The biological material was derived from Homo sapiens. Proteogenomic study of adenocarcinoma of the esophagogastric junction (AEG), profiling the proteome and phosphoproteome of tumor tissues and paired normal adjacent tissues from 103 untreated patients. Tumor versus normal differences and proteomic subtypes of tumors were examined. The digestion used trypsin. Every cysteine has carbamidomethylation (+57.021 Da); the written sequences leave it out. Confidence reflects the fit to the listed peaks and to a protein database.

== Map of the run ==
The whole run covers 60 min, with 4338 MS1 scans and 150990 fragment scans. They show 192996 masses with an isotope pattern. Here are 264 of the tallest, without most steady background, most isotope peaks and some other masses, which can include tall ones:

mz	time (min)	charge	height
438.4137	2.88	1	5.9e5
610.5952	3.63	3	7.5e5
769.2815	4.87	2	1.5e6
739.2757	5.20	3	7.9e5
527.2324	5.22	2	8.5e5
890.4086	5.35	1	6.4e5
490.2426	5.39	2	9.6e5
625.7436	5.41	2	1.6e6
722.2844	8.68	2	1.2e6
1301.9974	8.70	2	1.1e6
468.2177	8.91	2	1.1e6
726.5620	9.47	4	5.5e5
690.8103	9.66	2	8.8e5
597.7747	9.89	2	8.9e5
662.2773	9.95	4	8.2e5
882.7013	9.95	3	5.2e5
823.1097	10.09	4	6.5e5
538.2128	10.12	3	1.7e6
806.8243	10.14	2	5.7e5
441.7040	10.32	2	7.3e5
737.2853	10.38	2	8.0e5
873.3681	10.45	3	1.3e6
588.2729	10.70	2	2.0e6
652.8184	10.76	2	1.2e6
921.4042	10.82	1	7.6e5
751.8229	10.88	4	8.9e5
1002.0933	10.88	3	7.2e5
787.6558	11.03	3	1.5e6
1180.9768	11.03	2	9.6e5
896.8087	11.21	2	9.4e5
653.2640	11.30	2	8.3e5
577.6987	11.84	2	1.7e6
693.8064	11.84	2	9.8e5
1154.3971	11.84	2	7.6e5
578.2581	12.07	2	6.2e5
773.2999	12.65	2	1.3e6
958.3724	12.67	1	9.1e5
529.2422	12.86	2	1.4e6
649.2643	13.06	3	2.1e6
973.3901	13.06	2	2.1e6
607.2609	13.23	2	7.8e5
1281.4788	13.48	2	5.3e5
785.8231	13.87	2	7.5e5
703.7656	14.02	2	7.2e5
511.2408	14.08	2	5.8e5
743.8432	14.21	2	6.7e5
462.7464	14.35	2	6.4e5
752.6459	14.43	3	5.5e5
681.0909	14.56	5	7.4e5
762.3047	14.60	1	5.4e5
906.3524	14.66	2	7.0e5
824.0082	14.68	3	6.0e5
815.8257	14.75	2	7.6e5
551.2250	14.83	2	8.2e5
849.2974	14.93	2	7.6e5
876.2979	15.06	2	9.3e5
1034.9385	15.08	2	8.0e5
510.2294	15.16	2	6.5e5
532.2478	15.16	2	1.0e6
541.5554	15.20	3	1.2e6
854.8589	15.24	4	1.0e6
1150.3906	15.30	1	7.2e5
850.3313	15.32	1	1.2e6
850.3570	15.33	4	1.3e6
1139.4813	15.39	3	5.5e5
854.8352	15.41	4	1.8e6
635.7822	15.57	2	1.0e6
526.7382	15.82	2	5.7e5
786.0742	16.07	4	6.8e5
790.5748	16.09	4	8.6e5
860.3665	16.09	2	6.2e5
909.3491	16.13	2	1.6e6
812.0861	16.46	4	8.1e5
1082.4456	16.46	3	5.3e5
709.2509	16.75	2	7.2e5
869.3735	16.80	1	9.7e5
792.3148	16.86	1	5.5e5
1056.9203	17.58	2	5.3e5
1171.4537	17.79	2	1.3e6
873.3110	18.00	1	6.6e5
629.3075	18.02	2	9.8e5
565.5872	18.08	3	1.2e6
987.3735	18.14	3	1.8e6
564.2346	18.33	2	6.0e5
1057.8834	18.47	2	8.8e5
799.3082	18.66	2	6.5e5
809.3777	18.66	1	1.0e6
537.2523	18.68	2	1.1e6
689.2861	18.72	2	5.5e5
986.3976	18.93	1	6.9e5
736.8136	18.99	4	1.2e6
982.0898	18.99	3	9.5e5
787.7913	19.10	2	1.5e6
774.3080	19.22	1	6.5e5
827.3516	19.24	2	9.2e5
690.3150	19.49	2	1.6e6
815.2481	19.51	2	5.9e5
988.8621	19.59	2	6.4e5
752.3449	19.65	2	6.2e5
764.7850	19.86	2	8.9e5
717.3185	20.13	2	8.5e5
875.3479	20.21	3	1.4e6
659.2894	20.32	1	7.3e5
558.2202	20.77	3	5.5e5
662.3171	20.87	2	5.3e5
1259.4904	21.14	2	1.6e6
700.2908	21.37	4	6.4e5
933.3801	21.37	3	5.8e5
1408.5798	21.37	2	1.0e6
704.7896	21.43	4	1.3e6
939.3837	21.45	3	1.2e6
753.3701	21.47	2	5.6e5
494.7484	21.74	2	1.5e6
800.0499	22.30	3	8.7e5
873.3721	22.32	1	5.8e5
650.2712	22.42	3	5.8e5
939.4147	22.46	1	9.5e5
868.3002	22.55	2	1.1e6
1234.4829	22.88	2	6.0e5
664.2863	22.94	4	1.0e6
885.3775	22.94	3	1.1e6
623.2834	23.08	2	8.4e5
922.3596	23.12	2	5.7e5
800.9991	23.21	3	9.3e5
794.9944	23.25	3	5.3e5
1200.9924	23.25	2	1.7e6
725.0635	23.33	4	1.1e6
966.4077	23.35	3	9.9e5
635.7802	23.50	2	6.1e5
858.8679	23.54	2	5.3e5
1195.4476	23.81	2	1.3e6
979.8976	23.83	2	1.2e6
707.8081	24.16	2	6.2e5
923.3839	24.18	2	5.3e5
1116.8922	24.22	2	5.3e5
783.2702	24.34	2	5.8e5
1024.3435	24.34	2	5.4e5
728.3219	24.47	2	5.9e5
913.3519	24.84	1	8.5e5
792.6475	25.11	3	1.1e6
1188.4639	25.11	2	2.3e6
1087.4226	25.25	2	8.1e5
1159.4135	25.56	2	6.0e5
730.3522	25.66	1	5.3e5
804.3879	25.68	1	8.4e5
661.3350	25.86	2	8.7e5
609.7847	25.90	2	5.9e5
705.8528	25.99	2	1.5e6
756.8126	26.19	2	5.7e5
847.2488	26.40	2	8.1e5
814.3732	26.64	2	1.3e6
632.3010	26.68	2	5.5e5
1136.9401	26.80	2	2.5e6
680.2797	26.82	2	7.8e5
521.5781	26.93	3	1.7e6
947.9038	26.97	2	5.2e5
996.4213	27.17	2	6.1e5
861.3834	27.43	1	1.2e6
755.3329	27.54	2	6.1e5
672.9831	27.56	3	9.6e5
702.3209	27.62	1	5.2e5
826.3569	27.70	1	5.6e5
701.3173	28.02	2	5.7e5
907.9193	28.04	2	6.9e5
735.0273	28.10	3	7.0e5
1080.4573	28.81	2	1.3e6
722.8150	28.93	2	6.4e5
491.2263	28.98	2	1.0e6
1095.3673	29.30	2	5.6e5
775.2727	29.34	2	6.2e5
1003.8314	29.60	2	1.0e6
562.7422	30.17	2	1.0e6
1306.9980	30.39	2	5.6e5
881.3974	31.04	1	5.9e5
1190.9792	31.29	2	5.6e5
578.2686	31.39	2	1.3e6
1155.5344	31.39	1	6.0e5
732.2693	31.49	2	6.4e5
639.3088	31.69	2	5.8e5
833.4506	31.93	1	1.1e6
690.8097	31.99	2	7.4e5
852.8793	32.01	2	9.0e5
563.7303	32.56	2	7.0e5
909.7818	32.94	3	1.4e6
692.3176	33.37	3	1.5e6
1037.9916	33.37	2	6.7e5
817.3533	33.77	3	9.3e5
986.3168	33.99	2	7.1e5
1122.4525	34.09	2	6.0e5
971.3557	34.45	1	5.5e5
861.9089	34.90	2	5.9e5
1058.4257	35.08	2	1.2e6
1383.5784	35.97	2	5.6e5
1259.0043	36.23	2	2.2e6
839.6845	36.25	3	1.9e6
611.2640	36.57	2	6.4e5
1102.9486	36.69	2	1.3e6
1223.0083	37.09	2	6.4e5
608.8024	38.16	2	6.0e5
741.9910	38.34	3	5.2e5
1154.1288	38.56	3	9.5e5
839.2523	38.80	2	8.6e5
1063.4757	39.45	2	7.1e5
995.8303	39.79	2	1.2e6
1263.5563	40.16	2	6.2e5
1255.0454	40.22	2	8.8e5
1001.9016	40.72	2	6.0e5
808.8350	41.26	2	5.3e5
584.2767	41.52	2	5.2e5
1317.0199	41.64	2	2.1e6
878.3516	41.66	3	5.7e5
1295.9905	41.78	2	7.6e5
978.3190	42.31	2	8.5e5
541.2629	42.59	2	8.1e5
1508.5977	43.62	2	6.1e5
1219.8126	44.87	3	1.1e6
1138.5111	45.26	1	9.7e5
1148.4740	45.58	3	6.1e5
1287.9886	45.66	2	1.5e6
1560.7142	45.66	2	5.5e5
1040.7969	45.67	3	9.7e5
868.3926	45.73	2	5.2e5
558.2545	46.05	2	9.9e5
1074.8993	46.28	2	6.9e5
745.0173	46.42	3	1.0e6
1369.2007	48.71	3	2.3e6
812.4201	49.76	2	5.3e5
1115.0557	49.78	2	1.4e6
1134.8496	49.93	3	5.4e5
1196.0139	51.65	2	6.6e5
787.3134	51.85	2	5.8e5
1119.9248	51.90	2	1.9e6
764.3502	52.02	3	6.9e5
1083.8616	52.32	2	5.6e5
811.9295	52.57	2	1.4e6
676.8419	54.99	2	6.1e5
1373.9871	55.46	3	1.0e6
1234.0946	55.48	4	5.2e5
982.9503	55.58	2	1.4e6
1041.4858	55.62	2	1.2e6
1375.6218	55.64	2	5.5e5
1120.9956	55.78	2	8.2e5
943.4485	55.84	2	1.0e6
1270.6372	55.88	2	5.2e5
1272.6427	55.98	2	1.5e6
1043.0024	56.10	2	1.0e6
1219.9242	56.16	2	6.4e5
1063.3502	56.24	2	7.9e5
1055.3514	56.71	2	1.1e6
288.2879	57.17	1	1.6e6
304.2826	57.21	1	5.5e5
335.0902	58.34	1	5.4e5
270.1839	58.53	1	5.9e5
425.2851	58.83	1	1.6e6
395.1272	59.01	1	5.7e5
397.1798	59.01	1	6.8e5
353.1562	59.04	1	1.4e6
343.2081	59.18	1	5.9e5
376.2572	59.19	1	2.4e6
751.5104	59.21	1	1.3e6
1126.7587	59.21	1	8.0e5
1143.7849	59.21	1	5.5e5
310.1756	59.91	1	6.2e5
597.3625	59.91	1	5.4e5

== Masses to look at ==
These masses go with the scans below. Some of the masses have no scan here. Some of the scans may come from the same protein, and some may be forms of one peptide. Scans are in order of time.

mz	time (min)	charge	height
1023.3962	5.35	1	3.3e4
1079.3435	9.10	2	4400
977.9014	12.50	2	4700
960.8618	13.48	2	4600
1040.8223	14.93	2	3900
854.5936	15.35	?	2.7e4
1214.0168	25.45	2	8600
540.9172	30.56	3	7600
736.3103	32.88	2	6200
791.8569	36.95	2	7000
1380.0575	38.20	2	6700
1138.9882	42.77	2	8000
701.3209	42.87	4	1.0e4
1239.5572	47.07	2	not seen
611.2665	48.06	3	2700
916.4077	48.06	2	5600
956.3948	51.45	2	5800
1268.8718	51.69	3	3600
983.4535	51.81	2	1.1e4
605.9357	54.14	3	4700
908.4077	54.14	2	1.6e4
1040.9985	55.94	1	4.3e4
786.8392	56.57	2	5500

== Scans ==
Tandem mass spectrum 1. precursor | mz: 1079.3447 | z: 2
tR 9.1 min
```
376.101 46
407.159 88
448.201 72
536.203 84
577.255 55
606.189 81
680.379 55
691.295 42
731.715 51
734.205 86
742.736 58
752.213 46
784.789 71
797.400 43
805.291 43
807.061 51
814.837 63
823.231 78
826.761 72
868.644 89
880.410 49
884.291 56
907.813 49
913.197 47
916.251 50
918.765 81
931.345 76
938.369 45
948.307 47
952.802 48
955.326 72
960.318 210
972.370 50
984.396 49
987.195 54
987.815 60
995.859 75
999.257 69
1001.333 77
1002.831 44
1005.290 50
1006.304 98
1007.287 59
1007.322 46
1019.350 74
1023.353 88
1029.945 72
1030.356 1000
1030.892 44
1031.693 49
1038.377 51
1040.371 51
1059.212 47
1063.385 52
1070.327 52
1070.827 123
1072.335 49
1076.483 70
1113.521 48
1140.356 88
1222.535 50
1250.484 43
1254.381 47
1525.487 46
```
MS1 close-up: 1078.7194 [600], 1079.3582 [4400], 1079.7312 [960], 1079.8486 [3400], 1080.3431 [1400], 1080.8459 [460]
Marked peaks:
  376.101 b3
  407.159 b4-H3PO4
  448.201 y4
  536.203 b5-H3PO4
  691.295 y6
  734.205 b12++
  742.736 b13-H3PO4++
  960.318 y16++
  995.859 y17++
  1006.304 b17++
  1007.287 b8
  1019.350 y9-NH3
  1030.356 p-H3PO4++
  1070.327 p-H2O++
  1070.827 p-NH3++
  1254.381 b11-H3PO4
What it could be:
  S[+79.9663]AHEEEEDDDDDDQGEDK, probability 99%

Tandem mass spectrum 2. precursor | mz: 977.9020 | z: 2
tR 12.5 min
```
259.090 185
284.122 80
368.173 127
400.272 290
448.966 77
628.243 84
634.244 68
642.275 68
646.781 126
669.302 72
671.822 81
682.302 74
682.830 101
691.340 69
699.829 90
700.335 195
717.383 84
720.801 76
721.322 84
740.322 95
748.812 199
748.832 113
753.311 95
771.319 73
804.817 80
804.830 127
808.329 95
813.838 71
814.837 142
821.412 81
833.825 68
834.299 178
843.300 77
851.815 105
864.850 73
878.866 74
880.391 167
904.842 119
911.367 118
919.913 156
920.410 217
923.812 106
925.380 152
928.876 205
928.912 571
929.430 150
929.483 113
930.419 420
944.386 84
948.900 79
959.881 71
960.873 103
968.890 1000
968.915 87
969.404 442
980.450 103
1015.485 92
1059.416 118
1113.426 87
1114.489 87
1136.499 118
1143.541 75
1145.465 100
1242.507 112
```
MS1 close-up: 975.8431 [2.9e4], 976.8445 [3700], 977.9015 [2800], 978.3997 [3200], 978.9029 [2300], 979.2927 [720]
Marked peaks:
  400.272 y3
  682.302 y5
  699.829 y14-H3PO4++
  740.322 y14-NH3++
  748.832 y14++
  753.311 b8-H2O
  771.319 b8
  804.830 y15-NH3++
  904.842 b17++
  911.367 b10-H2O
  928.912 p-H3PO4++
  968.890 p-H2O++
  969.404 p-NH3++
  1015.485 y9-H3PO4
  1143.541 y11-H3PO4
  1145.465 b12
What it could be:
  EAEEGPTGASESQDS[+79.9663]PRK, probability 85%

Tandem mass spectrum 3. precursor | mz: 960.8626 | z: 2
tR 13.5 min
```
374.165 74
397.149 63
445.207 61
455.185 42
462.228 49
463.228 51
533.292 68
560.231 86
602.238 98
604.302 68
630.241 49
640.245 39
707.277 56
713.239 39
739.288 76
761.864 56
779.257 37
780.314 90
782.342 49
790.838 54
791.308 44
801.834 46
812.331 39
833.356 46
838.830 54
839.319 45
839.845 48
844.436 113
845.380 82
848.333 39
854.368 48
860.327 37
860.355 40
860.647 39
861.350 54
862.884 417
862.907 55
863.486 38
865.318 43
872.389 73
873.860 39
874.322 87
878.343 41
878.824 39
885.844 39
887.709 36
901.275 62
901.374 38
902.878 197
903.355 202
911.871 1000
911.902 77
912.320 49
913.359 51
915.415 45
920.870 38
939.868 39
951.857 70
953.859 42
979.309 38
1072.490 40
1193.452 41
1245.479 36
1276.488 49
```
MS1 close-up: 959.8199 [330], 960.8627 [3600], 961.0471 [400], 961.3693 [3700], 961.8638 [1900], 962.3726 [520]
Marked peaks:
  374.165 b4
  445.207 b5
  462.228 y4
  560.231 b6
  604.302 y6
  630.241 b7-NH3
  791.308 b9
  860.327 b10-H3PO4
  865.318 y17-NH3++
  911.871 p-H3PO4++
  951.857 p-H2O++
What it could be:
  SSAQADSGSS[+79.9663]DDEAASEAR, probability 70%
  SSAQADSGS[+79.9663]SDDEAASEAR, probability 10%
  SSAQADS[+79.9663]GSSDDEAASEAR, probability 5%

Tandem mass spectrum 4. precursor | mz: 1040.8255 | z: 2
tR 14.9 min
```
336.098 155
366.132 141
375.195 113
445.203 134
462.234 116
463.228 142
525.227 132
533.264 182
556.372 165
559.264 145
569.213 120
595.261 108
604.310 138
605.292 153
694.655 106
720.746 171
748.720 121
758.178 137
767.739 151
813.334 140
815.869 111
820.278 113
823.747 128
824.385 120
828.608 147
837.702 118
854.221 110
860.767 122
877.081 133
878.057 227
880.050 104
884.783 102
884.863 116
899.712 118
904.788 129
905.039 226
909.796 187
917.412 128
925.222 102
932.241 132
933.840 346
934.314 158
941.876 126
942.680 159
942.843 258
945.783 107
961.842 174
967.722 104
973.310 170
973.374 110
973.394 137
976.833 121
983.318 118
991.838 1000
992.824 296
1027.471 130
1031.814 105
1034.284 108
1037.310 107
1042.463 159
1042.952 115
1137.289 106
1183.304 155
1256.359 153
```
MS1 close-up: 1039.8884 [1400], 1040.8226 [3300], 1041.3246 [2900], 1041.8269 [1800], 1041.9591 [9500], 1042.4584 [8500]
Marked peaks:
  375.195 y3
  445.203 b5
  462.234 y4
  533.264 y5
  604.310 y6
  904.788 y17-H3PO4++
  991.838 p-H3PO4++
  1031.814 p-H2O++
What it could be:
  SSAQADS[+79.9663]GS[+79.9663]S[+79.9663]DDEAASEAR, probability 45%
  S[+79.9663]SAQADS[+79.9663]GSS[+79.9663]DDEAASEAR, probability 5%
  S[+79.9663]SAQADSGS[+79.9663]S[+79.9663]DDEAASEAR, probability 5%

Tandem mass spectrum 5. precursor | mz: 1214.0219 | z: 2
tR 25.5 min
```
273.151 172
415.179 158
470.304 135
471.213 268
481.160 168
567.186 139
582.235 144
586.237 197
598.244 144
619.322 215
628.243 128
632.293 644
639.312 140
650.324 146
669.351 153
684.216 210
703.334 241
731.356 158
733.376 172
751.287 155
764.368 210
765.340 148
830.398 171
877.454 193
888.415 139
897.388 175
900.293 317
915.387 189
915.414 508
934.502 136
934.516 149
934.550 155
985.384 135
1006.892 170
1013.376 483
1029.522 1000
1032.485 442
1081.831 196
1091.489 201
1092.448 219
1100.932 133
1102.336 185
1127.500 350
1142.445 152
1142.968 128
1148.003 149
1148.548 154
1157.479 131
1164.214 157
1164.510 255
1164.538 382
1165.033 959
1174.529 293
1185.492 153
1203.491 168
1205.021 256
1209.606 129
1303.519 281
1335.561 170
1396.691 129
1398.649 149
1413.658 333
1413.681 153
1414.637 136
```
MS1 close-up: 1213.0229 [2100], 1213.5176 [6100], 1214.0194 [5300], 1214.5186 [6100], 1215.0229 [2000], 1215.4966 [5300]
Marked peaks:
  273.151 b3
  471.213 b5-H3PO4
  586.237 b6-H3PO4
  632.293 y6
  684.216 b6
  703.334 y7
  900.293 b8
  915.414 b9-H3PO4
  985.384 a9
  1013.376 b9
  1091.489 y11
  1164.538 p-H3PO4++
  1165.033 p-H3PO4++ 13C
  1205.021 p-NH3++
  1335.561 b12
  1413.658 y14
What it could be:
  GSKS[+79.9663]EDSELPPQTASEAPSEGSR with an M+1 precursor, probability 70%
  GS[+79.9663]KSEDSELPPQTASEAPSEGSR with an M+1 precursor, probability 15%

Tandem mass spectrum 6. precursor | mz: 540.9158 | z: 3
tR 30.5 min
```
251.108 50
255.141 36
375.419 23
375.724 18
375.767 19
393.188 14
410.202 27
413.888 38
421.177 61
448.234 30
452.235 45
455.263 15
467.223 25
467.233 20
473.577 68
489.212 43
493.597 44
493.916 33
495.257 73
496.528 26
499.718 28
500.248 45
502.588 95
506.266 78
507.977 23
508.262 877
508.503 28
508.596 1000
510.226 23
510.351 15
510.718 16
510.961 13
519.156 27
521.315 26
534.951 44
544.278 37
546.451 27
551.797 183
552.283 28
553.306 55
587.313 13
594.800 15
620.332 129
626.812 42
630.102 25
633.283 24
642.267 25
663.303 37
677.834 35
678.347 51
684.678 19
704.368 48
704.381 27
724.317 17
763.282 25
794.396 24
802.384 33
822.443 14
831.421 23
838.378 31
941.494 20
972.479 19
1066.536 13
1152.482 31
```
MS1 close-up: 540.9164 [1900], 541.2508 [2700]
Marked peaks:
  255.141 y2-NH3
  410.202 b7-H3PO4++
  413.888 y10+++
  421.177 b4-H3PO4
  495.257 y8++
  506.266 y4
  508.262 p-H3PO4+++
  508.596 p-H3PO4+++ 13C
  519.156 b4
  551.797 y9++
  620.332 y10++
  663.303 b6-H3PO4
  677.834 y11++
  704.368 y6
  972.479 y8-NH3
What it could be:
  S[+79.9663]VDHLERPTSFPR, probability 99%

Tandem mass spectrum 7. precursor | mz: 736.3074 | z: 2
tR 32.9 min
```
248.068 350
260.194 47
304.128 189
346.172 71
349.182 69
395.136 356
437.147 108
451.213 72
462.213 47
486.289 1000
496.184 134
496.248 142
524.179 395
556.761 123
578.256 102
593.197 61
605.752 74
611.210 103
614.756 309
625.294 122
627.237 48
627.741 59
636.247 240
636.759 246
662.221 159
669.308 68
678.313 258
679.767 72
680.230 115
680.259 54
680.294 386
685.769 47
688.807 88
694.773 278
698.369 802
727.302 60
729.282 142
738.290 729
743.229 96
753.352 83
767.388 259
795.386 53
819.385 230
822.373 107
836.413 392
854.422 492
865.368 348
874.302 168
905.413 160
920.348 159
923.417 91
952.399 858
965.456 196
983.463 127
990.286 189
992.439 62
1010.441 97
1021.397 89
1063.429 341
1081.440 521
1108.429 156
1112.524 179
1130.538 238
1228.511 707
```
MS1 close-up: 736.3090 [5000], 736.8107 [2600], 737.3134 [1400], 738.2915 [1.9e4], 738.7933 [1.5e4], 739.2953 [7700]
Marked peaks:
  346.172 b3-H2O
  349.182 y3
  451.213 b4
  462.213 y8-H3PO4++
  496.248 y4
  625.294 y5
  627.237 y10-H2O++
  627.741 y10-NH3++
  636.247 y10++
  679.767 y11++
  727.302 p-H2O++
  753.352 y6
  822.373 y7-H3PO4
  920.348 y7
  923.417 y8-H3PO4
  1010.441 y9-H3PO4
  1021.397 y8
  1108.429 y9
What it could be:
  LSYSTS[+79.9663]QEFSSR, probability 90%

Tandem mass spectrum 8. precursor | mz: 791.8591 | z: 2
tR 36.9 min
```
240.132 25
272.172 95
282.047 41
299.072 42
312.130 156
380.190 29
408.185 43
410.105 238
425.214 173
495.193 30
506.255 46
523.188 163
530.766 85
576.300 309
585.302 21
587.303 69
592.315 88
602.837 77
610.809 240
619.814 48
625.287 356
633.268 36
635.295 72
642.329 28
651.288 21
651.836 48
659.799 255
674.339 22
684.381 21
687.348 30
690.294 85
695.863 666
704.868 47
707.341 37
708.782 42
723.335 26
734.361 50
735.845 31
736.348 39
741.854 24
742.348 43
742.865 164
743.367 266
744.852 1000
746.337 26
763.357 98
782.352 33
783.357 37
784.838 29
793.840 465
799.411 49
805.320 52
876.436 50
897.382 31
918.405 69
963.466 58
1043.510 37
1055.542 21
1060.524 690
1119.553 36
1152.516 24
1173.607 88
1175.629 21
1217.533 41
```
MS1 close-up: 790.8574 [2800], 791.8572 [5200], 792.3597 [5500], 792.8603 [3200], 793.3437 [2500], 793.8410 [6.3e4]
Marked peaks:
  282.047 b3
  312.130 b4-H3PO4
  410.105 b4
  425.214 b5-H3PO4
  495.193 a5
  506.255 y4
  523.188 b5
  530.766 y9++
  587.303 y10++
  635.295 y5
  642.329 y11-H2O++
  742.865 p-H3PO4++
  743.367 p-H3PO4++ 13C
  763.357 y6
  876.436 y7
  963.466 y8
  1060.524 y9
  1173.607 y10
What it could be:
  S[+79.9663]GGQLPSLQEETTR, probability 99%

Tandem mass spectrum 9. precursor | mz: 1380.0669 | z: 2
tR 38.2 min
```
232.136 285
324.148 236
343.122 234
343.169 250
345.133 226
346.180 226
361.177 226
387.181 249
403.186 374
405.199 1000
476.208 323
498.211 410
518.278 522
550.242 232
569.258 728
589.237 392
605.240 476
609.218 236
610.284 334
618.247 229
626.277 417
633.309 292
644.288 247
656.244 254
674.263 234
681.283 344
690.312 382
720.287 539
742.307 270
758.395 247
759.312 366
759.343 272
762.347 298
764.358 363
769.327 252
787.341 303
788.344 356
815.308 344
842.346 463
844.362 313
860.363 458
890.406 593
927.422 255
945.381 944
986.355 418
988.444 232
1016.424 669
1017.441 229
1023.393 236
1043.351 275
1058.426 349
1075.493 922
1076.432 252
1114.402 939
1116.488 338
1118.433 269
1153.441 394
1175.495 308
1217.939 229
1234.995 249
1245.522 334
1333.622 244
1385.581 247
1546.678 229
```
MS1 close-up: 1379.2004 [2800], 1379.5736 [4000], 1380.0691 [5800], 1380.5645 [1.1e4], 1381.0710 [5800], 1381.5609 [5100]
Marked peaks:
  361.177 b4
  387.181 y3-H2O
  405.199 y3
  518.278 y4
  605.240 b6
  633.309 y5
  674.263 b7-H3PO4
  762.347 y6
  787.341 b8-H3PO4
  844.362 b9-H3PO4
  890.406 y7
  1016.424 b11-H3PO4
  1075.493 y9
  1114.402 b11
  1546.678 y13
What it could be:
  STTAEDS[+79.9663]LGGDVVDEQGQQEDLEEK, probability 60%
  S[+79.9663]TTAEDSLGGDVVDEQGQQEDLEEK, probability 35%

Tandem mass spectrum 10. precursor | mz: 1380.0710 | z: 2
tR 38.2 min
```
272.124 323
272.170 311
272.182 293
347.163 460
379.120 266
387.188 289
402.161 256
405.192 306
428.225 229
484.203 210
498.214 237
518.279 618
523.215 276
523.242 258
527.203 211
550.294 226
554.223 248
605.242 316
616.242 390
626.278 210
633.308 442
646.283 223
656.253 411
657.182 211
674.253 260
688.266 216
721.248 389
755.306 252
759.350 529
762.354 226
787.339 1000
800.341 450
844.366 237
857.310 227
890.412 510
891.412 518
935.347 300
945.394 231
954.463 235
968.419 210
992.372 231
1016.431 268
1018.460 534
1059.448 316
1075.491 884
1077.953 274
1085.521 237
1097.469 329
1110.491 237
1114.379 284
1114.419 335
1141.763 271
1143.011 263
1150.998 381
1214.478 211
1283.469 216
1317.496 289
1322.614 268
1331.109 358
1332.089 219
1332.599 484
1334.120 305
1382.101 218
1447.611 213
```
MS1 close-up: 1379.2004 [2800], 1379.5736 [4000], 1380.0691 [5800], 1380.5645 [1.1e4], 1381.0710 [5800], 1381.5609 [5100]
Marked peaks:
  272.124 b3-H2O
  387.188 y3-H2O
  405.192 y3
  518.279 y4
  605.242 b6
  633.308 y5
  674.253 b7-H3PO4
  762.354 y6
  787.339 b8-H3PO4
  844.366 b9-H3PO4
  890.412 y7
  891.412 y7 13C
  1016.431 b11-H3PO4
  1018.460 y8
  1075.491 y9
  1077.953 y19++
  1114.379 b11
  1150.998 y21-H3PO4++
  1331.109 p-H3PO4++
  1332.599 y11
  1447.611 y12
What it could be:
  STTAEDS[+79.9663]LGGDVVDEQGQQEDLEEK, probability 90%
  S[+79.9663]TTAEDSLGGDVVDEQGQQEDLEEK, probability 5%

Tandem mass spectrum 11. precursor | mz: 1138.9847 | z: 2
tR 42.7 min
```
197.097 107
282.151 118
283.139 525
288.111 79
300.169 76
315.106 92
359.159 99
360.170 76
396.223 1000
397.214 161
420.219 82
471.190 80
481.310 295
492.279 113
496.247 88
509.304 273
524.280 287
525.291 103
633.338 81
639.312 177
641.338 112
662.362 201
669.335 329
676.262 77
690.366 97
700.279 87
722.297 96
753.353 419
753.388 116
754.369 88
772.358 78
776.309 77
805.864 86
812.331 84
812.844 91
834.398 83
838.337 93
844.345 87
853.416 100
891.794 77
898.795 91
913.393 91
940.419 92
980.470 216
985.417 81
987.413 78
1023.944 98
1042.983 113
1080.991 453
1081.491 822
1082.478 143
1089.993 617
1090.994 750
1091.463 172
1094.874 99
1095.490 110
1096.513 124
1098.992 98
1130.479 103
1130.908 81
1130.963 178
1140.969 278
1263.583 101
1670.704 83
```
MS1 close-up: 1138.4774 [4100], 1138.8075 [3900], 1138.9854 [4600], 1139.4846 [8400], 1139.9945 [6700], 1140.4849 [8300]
Marked peaks:
  283.139 b3
  396.223 b4
  420.219 y3-NH3
  481.310 a5
  492.279 b5-NH3
  509.304 b5
  524.280 y4
  639.312 y5
  641.338 a6
  669.335 b6
  753.353 y6
  812.331 b7-NH3
  834.398 y7-H2O
  980.470 y8
  985.417 b9-H3PO4
  1089.993 p-H3PO4++
  1095.490 y9
  1130.479 p-NH3++
  1263.583 y11-H3PO4
  1670.704 y14-H3PO4
What it could be:
  PGQLICCSS[+79.9663]VDQVNDSVYR, probability 80%
  PGQLICCS[+79.9663]SVDQVNDSVYR, probability 15%

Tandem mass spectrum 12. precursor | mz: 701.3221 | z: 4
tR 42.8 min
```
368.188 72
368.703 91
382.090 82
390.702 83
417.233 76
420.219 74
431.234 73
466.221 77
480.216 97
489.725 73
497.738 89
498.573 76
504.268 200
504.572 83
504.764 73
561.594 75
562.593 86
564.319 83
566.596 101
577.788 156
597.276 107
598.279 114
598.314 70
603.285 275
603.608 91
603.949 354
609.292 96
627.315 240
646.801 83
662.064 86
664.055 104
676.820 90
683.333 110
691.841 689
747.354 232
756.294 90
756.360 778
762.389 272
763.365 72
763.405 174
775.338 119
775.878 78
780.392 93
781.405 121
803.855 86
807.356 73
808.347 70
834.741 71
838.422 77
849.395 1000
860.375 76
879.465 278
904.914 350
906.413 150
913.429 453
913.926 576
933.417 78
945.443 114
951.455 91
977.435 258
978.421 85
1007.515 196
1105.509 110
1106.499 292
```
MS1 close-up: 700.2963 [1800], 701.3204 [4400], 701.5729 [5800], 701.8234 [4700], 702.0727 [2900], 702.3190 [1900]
Marked peaks:
  390.702 b7-H3PO4++
  480.216 b8-H2O++
  504.268 b9-H3PO4++
  504.572 y12+++
  566.596 y13+++
  577.788 y9++
  609.292 y14+++
  627.315 y10++
  683.333 y11-NH3++
  691.841 y11++
  747.354 y12-H2O++
  756.360 y12++
  775.338 b12++
  775.878 b13-H3PO4++
  780.392 b7-H3PO4
  838.422 y7
  849.395 y13++
  860.375 b7-H2O
  879.465 b8-H3PO4
  904.914 y14-NH3++
  913.429 y14++
  913.926 y14++ 13C
  977.435 b8
  1007.515 b9-H3PO4
  1105.509 b9
What it could be:
  EIRPNS[+79.9663]TVQWEEVCRPWVSGHR, probability 80%
  EIRPNST[+79.9663]VQWEEVCRPWVSGHR, probability 10%

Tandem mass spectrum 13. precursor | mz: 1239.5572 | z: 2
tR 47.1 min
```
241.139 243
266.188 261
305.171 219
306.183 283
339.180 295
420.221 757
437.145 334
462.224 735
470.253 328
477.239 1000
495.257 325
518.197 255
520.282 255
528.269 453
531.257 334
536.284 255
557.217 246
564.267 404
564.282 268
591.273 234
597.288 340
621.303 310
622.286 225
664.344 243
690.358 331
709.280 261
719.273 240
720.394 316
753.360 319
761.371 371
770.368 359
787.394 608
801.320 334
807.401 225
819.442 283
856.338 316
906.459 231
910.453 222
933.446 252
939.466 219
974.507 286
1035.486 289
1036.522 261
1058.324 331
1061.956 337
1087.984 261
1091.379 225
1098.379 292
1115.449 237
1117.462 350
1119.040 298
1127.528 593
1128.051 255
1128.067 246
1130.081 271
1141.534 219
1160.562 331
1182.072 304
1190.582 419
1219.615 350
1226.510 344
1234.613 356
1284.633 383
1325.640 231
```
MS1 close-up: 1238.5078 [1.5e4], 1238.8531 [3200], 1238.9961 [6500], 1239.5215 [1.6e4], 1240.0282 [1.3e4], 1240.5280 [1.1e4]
Marked peaks: no ion series assigned
What it could be: no peptide assigned

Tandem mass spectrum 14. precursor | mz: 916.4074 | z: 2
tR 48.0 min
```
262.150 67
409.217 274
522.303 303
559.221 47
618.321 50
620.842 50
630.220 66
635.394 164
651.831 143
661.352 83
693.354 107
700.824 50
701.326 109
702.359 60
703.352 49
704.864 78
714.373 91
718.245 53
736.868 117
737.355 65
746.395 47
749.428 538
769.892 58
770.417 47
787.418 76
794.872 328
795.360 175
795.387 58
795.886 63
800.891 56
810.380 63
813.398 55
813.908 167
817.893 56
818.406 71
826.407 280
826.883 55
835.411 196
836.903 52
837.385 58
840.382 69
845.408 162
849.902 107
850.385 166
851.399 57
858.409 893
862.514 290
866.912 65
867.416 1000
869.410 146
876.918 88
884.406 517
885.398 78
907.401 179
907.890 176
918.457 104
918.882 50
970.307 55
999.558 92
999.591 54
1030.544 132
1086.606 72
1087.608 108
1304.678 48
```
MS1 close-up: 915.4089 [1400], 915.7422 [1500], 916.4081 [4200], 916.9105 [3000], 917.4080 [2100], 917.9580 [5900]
Marked peaks:
  262.150 y2
  409.217 y3
  522.303 y4
  635.394 y5
  651.831 y11-H3PO4++
  700.824 y11++
  702.359 y12-H3PO4++
  749.428 y6
  794.872 y13++
  849.902 y14-H2O++
  850.385 y14-NH3++
  862.514 y7
  867.416 p-H3PO4++
  884.406 p-CH4SO++
  907.401 p-H2O++
  907.890 p-NH3++
  970.307 b8
  999.558 y8
  1086.606 y9
What it could be:
  DQSTS[+79.9663]M[+15.9949]SHINLLFSR, probability 90%
  DQSTSM[+15.9949]S[+79.9663]HINLLFSR, probability 5%

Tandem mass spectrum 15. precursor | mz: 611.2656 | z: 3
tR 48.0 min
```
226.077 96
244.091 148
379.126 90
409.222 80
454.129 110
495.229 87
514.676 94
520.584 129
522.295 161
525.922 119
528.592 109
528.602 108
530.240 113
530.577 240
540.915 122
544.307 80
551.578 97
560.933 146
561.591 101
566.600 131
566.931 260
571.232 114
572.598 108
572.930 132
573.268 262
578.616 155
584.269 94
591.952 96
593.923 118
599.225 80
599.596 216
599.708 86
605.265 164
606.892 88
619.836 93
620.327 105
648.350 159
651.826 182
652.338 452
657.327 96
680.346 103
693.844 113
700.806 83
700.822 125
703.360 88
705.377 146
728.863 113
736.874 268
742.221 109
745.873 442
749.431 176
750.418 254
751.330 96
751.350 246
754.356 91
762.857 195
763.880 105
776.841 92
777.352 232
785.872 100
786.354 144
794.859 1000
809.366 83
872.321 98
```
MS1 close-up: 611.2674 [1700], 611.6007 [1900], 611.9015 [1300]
The same neutral mass as scan 14, in a different charge state and at about the same time. A modification may sit on another residue here, which would move the fragments between the two sites. Shared peaks include scan 14's y3, y4, y6, y11++ and y13++.
Marked peaks:
  244.091 b2
  409.222 y3
  522.295 y4
  572.930 y14+++
  573.268 y14+++ 13C
  578.616 p-H3PO4+++
  599.225 b10++
  605.265 p-H2O+++
  651.826 y11-H3PO4++
  700.822 y11++
  745.873 y13-H3PO4++
  749.431 y6
  751.350 y12++
  776.841 b13-H2O++
  785.872 y13-H2O++
  786.354 y13-NH3++
  794.859 y13++
  872.321 b8-H3PO4
What it could be:
  DQSTSM[+15.9949]S[+79.9663]HINLLFSR, probability 60%
  DQSTS[+79.9663]M[+15.9949]SHINLLFSR, probability 35%

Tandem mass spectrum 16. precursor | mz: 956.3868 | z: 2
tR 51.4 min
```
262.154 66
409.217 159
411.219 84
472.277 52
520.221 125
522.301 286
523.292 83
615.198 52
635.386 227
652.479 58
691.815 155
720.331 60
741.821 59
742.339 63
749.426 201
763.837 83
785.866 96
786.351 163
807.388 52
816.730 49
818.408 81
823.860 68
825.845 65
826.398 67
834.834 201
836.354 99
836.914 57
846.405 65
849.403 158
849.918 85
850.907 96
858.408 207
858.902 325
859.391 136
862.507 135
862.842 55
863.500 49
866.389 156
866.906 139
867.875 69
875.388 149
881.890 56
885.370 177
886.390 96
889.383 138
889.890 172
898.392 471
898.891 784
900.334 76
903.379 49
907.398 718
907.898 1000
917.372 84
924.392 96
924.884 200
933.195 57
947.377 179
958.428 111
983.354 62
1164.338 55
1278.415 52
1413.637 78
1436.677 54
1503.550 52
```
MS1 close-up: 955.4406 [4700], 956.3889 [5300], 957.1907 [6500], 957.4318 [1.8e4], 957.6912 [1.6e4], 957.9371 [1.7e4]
Compared with scan 14, the neutral mass is about 79.96 Da heavier. Shared peaks include scan 14's y2, y3, y4, y5, y6 and y7. Shifted by that mass, divided by the ion's charge: that scan's y13++ to 834.834.
Marked peaks:
  262.154 y2
  409.217 y3
  522.301 y4
  635.386 y5
  691.815 y11-H3PO4++
  742.339 y12-H3PO4++
  749.426 y6
  785.866 y13-H3PO4++
  825.845 y13-H2O++
  834.834 y13++
  862.507 y7
  907.398 p-H3PO4++
  907.898 p-H3PO4++ 13C
  947.377 p-H2O++
  1503.550 b12
What it could be:
  DQSTS[+79.9663]M[+15.9949]S[+79.9663]HINLLFSR, probability 95%

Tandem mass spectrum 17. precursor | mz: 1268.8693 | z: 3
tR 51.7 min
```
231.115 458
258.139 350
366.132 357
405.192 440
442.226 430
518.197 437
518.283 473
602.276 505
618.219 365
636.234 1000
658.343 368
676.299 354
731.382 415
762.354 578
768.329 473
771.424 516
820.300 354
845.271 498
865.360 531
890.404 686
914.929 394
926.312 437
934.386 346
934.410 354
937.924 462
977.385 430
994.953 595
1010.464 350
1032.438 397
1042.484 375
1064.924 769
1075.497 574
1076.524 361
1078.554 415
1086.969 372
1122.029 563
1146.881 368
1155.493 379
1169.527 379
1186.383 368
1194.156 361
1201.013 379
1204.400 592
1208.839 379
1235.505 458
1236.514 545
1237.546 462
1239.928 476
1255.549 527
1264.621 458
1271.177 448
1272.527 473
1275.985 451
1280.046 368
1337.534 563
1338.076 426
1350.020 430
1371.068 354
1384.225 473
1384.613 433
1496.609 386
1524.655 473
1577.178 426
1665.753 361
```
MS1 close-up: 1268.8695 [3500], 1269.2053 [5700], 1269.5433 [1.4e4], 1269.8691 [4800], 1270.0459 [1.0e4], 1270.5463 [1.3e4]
Marked peaks:
  405.192 y3
  518.283 y4
  602.276 y10++
  618.219 b6-H2O
  636.234 b6
  762.354 y6
  820.300 b8
  890.404 y7
  937.924 y17++
  1075.497 y9
  1086.969 y20-NH3++
  1237.546 y23-NH3++
  1371.068 y25-H2O++
What it could be:
  STASECPSLLS[+79.9663]TTAEDSLGGDVVDEQGQQEDLEEK, probability 40%
  S[+79.9663]TASECPSLLSTTAEDSLGGDVVDEQGQQEDLEEK, probability 15%
  STASECPS[+79.9663]LLSTTAEDSLGGDVVDEQGQQEDLEEK, probability 10%
  STASECPSLLSTTAEDS[+79.9663]LGGDVVDEQGQQEDLEEK, probability 10%

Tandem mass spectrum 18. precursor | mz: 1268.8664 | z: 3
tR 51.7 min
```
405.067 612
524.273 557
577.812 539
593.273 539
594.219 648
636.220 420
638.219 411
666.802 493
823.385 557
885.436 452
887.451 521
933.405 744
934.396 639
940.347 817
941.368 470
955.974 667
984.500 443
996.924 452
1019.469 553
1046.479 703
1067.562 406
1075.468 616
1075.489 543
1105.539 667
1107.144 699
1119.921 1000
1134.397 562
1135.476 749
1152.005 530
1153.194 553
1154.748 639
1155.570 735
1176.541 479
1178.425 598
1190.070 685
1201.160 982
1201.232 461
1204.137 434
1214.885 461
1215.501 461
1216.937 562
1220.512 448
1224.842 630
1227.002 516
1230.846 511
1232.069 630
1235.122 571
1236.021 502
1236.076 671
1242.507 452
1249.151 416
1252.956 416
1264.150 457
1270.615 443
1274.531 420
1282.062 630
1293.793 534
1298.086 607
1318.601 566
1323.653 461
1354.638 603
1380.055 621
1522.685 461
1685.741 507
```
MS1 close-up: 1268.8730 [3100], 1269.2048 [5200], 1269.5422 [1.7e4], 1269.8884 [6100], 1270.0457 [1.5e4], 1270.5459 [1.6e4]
Marked peaks:
  593.273 y10-H2O++
  636.220 b6
  666.802 y11++
  823.385 y14++
  933.405 b9
  1046.479 b10
  1075.489 y9
  1135.476 y20++
  1227.002 y22-NH3++
  1380.055 y25++
What it could be:
  STASECPSLLSTTAEDS[+79.9663]LGGDVVDEQGQQEDLEEK, probability 30%
  STASECPSLLS[+79.9663]TTAEDSLGGDVVDEQGQQEDLEEK, probability 15%
  STASECPSLLSTT[+79.9663]AEDSLGGDVVDEQGQQEDLEEK, probability 10%
  STASECPSLLST[+79.9663]TAEDSLGGDVVDEQGQQEDLEEK, probability 5%

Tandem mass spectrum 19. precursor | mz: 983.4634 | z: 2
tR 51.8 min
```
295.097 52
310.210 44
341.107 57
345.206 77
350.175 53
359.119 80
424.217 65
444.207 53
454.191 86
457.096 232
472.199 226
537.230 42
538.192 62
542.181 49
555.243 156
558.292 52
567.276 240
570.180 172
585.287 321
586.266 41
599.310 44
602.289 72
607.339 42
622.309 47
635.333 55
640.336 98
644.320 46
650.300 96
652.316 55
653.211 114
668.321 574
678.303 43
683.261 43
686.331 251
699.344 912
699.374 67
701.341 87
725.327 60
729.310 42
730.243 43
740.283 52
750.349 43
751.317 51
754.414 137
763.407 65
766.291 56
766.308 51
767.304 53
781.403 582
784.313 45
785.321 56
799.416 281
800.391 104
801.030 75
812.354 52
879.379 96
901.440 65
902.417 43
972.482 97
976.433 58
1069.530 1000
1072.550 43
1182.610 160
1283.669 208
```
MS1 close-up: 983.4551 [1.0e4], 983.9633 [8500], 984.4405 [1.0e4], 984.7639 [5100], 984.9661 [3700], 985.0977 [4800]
Marked peaks:
  359.119 b4-H3PO4
  457.096 b4
  472.199 b5-H3PO4
  542.181 a5
  570.180 b5
  585.287 b6-H3PO4
  602.289 y5
  683.261 b6
  686.331 b7-H3PO4
  699.344 y6
  766.308 b7-H2O
  784.313 b7
  799.416 b8-H3PO4
  800.391 y7
  879.379 b8-H2O
  901.440 y8
  972.482 y9
  976.433 b9-H2O
  1069.530 y10
  1182.610 y11
  1283.669 y12
What it could be:
  SS[+79.9663]SDLITLPATTPPCPTK, probability 50%
  SSS[+79.9663]DLITLPATTPPCPTK, probability 25%
  S[+79.9663]SSDLITLPATTPPCPTK, probability 25%

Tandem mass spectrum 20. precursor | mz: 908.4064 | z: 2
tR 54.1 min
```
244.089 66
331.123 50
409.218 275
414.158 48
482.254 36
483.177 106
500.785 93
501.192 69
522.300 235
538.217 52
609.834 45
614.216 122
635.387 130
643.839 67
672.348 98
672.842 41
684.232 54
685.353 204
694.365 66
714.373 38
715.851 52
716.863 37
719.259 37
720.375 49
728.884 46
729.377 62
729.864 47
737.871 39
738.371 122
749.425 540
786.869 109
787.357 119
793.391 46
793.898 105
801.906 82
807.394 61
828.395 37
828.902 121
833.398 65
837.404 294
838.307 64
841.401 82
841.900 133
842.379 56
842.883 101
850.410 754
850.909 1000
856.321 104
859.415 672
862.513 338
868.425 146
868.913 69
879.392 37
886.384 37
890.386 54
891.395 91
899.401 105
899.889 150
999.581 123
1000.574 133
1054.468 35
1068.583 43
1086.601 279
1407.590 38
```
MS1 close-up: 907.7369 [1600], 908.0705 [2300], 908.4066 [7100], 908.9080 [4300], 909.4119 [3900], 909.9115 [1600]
Against scan 14, the neutral mass is about 16.00 Da lighter. Recurring here: that scan's y3, y4, y5, y6, y7, y8 and y9. Shifted by that mass, divided by the ion's charge: that scan's y13++ to 786.869.
Marked peaks:
  244.089 b2
  331.123 b3
  409.218 y3
  414.158 b4-H2O
  501.192 b5-H3PO4
  522.300 y4
  635.387 y5
  643.839 y11-H3PO4++
  694.365 y12-H3PO4++
  719.259 b7-H3PO4
  737.871 y13-H3PO4++
  749.425 y6
  786.869 y13++
  801.906 y14-H3PO4++
  841.900 y14-H2O++
  842.379 y14-NH3++
  842.883 y14-NH3++ 13C
  856.321 b8-H3PO4
  859.415 p-H3PO4++
  862.513 y7
  899.401 p-H2O++
  899.889 p-NH3++
  999.581 y8
  1068.583 y9-H2O
  1086.601 y9
  1407.590 b12
What it could be:
  DQSTS[+79.9663]MSHINLLFSR, probability 80%
  DQST[+79.9663]SMSHINLLFSR, probability 10%
  DQSTSMS[+79.9663]HINLLFSR, probability 5%

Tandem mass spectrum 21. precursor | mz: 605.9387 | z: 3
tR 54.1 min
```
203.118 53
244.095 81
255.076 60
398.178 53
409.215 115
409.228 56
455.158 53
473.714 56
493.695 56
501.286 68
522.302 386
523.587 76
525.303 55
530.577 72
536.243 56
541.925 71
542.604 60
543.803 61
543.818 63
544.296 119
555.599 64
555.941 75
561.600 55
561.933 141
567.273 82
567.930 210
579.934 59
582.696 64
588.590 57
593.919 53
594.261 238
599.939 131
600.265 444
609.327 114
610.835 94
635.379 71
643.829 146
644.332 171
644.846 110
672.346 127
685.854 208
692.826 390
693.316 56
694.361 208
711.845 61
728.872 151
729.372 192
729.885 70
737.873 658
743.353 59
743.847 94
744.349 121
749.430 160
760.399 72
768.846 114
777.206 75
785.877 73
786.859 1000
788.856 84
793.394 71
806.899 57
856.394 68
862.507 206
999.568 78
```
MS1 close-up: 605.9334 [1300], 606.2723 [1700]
Relative to scan 14, the neutral mass is about 16.01 Da lighter. Recurring here: that scan's y3, y4, y5, y6, y7 and y8. Shifted by that mass, divided by the ion's charge: that scan's y11++ to 692.826, y13++ to 786.859.
Marked peaks:
  244.095 b2
  409.215 y3
  522.302 y4
  543.803 y9++
  582.696 b10-NH3++
  599.939 p-H2O+++
  600.265 p-NH3+++
  609.327 y10++
  635.379 y5
  643.829 y11-H3PO4++
  644.332 y11-H3PO4++ 13C
  692.826 y11++
  694.361 y12-H3PO4++
  737.873 y13-H3PO4++
  743.353 y12++
  749.430 y6
  768.846 b13-H2O++
  786.859 y13++
  862.507 y7
  999.568 y8
What it could be:
  DQSTS[+79.9663]MSHINLLFSR, probability 95%

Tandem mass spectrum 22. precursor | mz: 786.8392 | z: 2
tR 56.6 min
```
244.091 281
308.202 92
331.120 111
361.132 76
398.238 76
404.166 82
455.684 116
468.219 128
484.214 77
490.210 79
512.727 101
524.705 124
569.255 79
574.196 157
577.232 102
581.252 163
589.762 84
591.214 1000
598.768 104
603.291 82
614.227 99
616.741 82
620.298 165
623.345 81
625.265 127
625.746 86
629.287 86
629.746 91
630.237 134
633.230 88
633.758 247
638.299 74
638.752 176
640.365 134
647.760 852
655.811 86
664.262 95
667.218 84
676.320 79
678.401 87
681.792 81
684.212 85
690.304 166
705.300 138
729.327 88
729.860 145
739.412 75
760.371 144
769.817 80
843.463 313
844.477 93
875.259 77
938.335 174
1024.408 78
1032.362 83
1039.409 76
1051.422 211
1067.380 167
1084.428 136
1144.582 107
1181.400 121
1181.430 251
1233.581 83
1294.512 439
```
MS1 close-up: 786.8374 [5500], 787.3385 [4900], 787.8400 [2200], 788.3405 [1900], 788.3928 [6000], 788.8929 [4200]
Marked peaks:
  244.091 b2
  331.120 b3
  591.214 b10++
  598.768 b11-H3PO4++
  638.752 b11-H2O++
  647.760 b11++
  729.327 y12++
  739.412 y6-NH3
  843.463 y7
  1067.380 b9
  1144.582 y10-H3PO4
  1181.430 b10
  1294.512 b11
What it could be:
  DQSTS[+79.9663]MSHINLLF, probability 65%
  DQST[+79.9663]SMSHINLLF, probability 30%

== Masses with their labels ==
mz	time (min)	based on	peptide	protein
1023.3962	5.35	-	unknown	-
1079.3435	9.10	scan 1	S[+79.9663]AHEEEEDDDDDDQGEDK	FAM171A1
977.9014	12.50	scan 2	EAEEGPTGASESQDS[+79.9663]PRK	SH3PXD2A
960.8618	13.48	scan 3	SSAQADSGSS[+79.9663]DDEAASEAR (site uncertain)	IFRD2
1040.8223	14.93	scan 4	SSAQADS[+79.9663]GS[+79.9663]S[+79.9663]DDEAASEAR (only a guess)	IFRD2, if the peptide is right
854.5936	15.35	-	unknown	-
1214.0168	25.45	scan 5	GSKS[+79.9663]EDSELPPQTASEAPSEGSR with an M+1 precursor (site uncertain)	SH3PXD2A
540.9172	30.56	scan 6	S[+79.9663]VDHLERPTSFPR	FAM171A1
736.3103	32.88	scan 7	LSYSTS[+79.9663]QEFSSR	FAM171A1
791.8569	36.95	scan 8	S[+79.9663]GGQLPSLQEETTR	FAM171A1
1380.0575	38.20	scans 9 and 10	STTAEDS[+79.9663]LGGDVVDEQGQQEDLEEK (site uncertain)	IFRD2
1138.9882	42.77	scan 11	PGQLICCSS[+79.9663]VDQVNDSVYR (site uncertain)	FAM171A1
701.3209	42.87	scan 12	EIRPNS[+79.9663]TVQWEEVCRPWVSGHR (site uncertain)	F13A1
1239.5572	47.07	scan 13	unknown	-
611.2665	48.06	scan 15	DQSTSM[+15.9949]S[+79.9663]HINLLFSR (site uncertain)	FAM171A1
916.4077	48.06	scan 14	DQSTS[+79.9663]M[+15.9949]SHINLLFSR (site uncertain)	FAM171A1
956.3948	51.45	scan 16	DQSTS[+79.9663]M[+15.9949]S[+79.9663]HINLLFSR	FAM171A1
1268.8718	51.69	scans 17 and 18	STASECPSLLS[+79.9663]TTAEDSLGGDVVDEQGQQEDLEEK (only a guess)	IFRD2, if the peptide is right
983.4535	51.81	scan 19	SS[+79.9663]SDLITLPATTPPCPTK (site uncertain)	SH3PXD2A
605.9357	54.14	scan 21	DQSTS[+79.9663]MSHINLLFSR	FAM171A1
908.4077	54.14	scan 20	DQSTS[+79.9663]MSHINLLFSR (site uncertain)	FAM171A1
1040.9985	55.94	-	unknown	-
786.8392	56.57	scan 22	DQSTS[+79.9663]MSHINLLF (site uncertain)	FAM171A1

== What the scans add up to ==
- Scans 1, 6, 7, 8, 11, 14, 15, 16, 20, 21 and 22: 7 peptides of Protein FAM171A1 (FAM171A1, Q5VUB5). These scans cover residues 354-368, 417-428, 544-575, 824-837 and 855-872 of its 890 residues.
- Scans 2, 5 and 19: 3 peptides of SH3 and PX domain-containing protein 2A (SH3PXD2A, Q5TCZ1). These scans cover residues 533-550, 794-816 and 818-835 of its 1133 residues.
- Scans 3, 9 and 10: 2 peptides of Interferon-related developmental regulator 2 (IFRD2, Q12894). These scans cover residues 23-41 and 52-76 of its 442 residues. Scans 4, 17 and 18 may belong here too.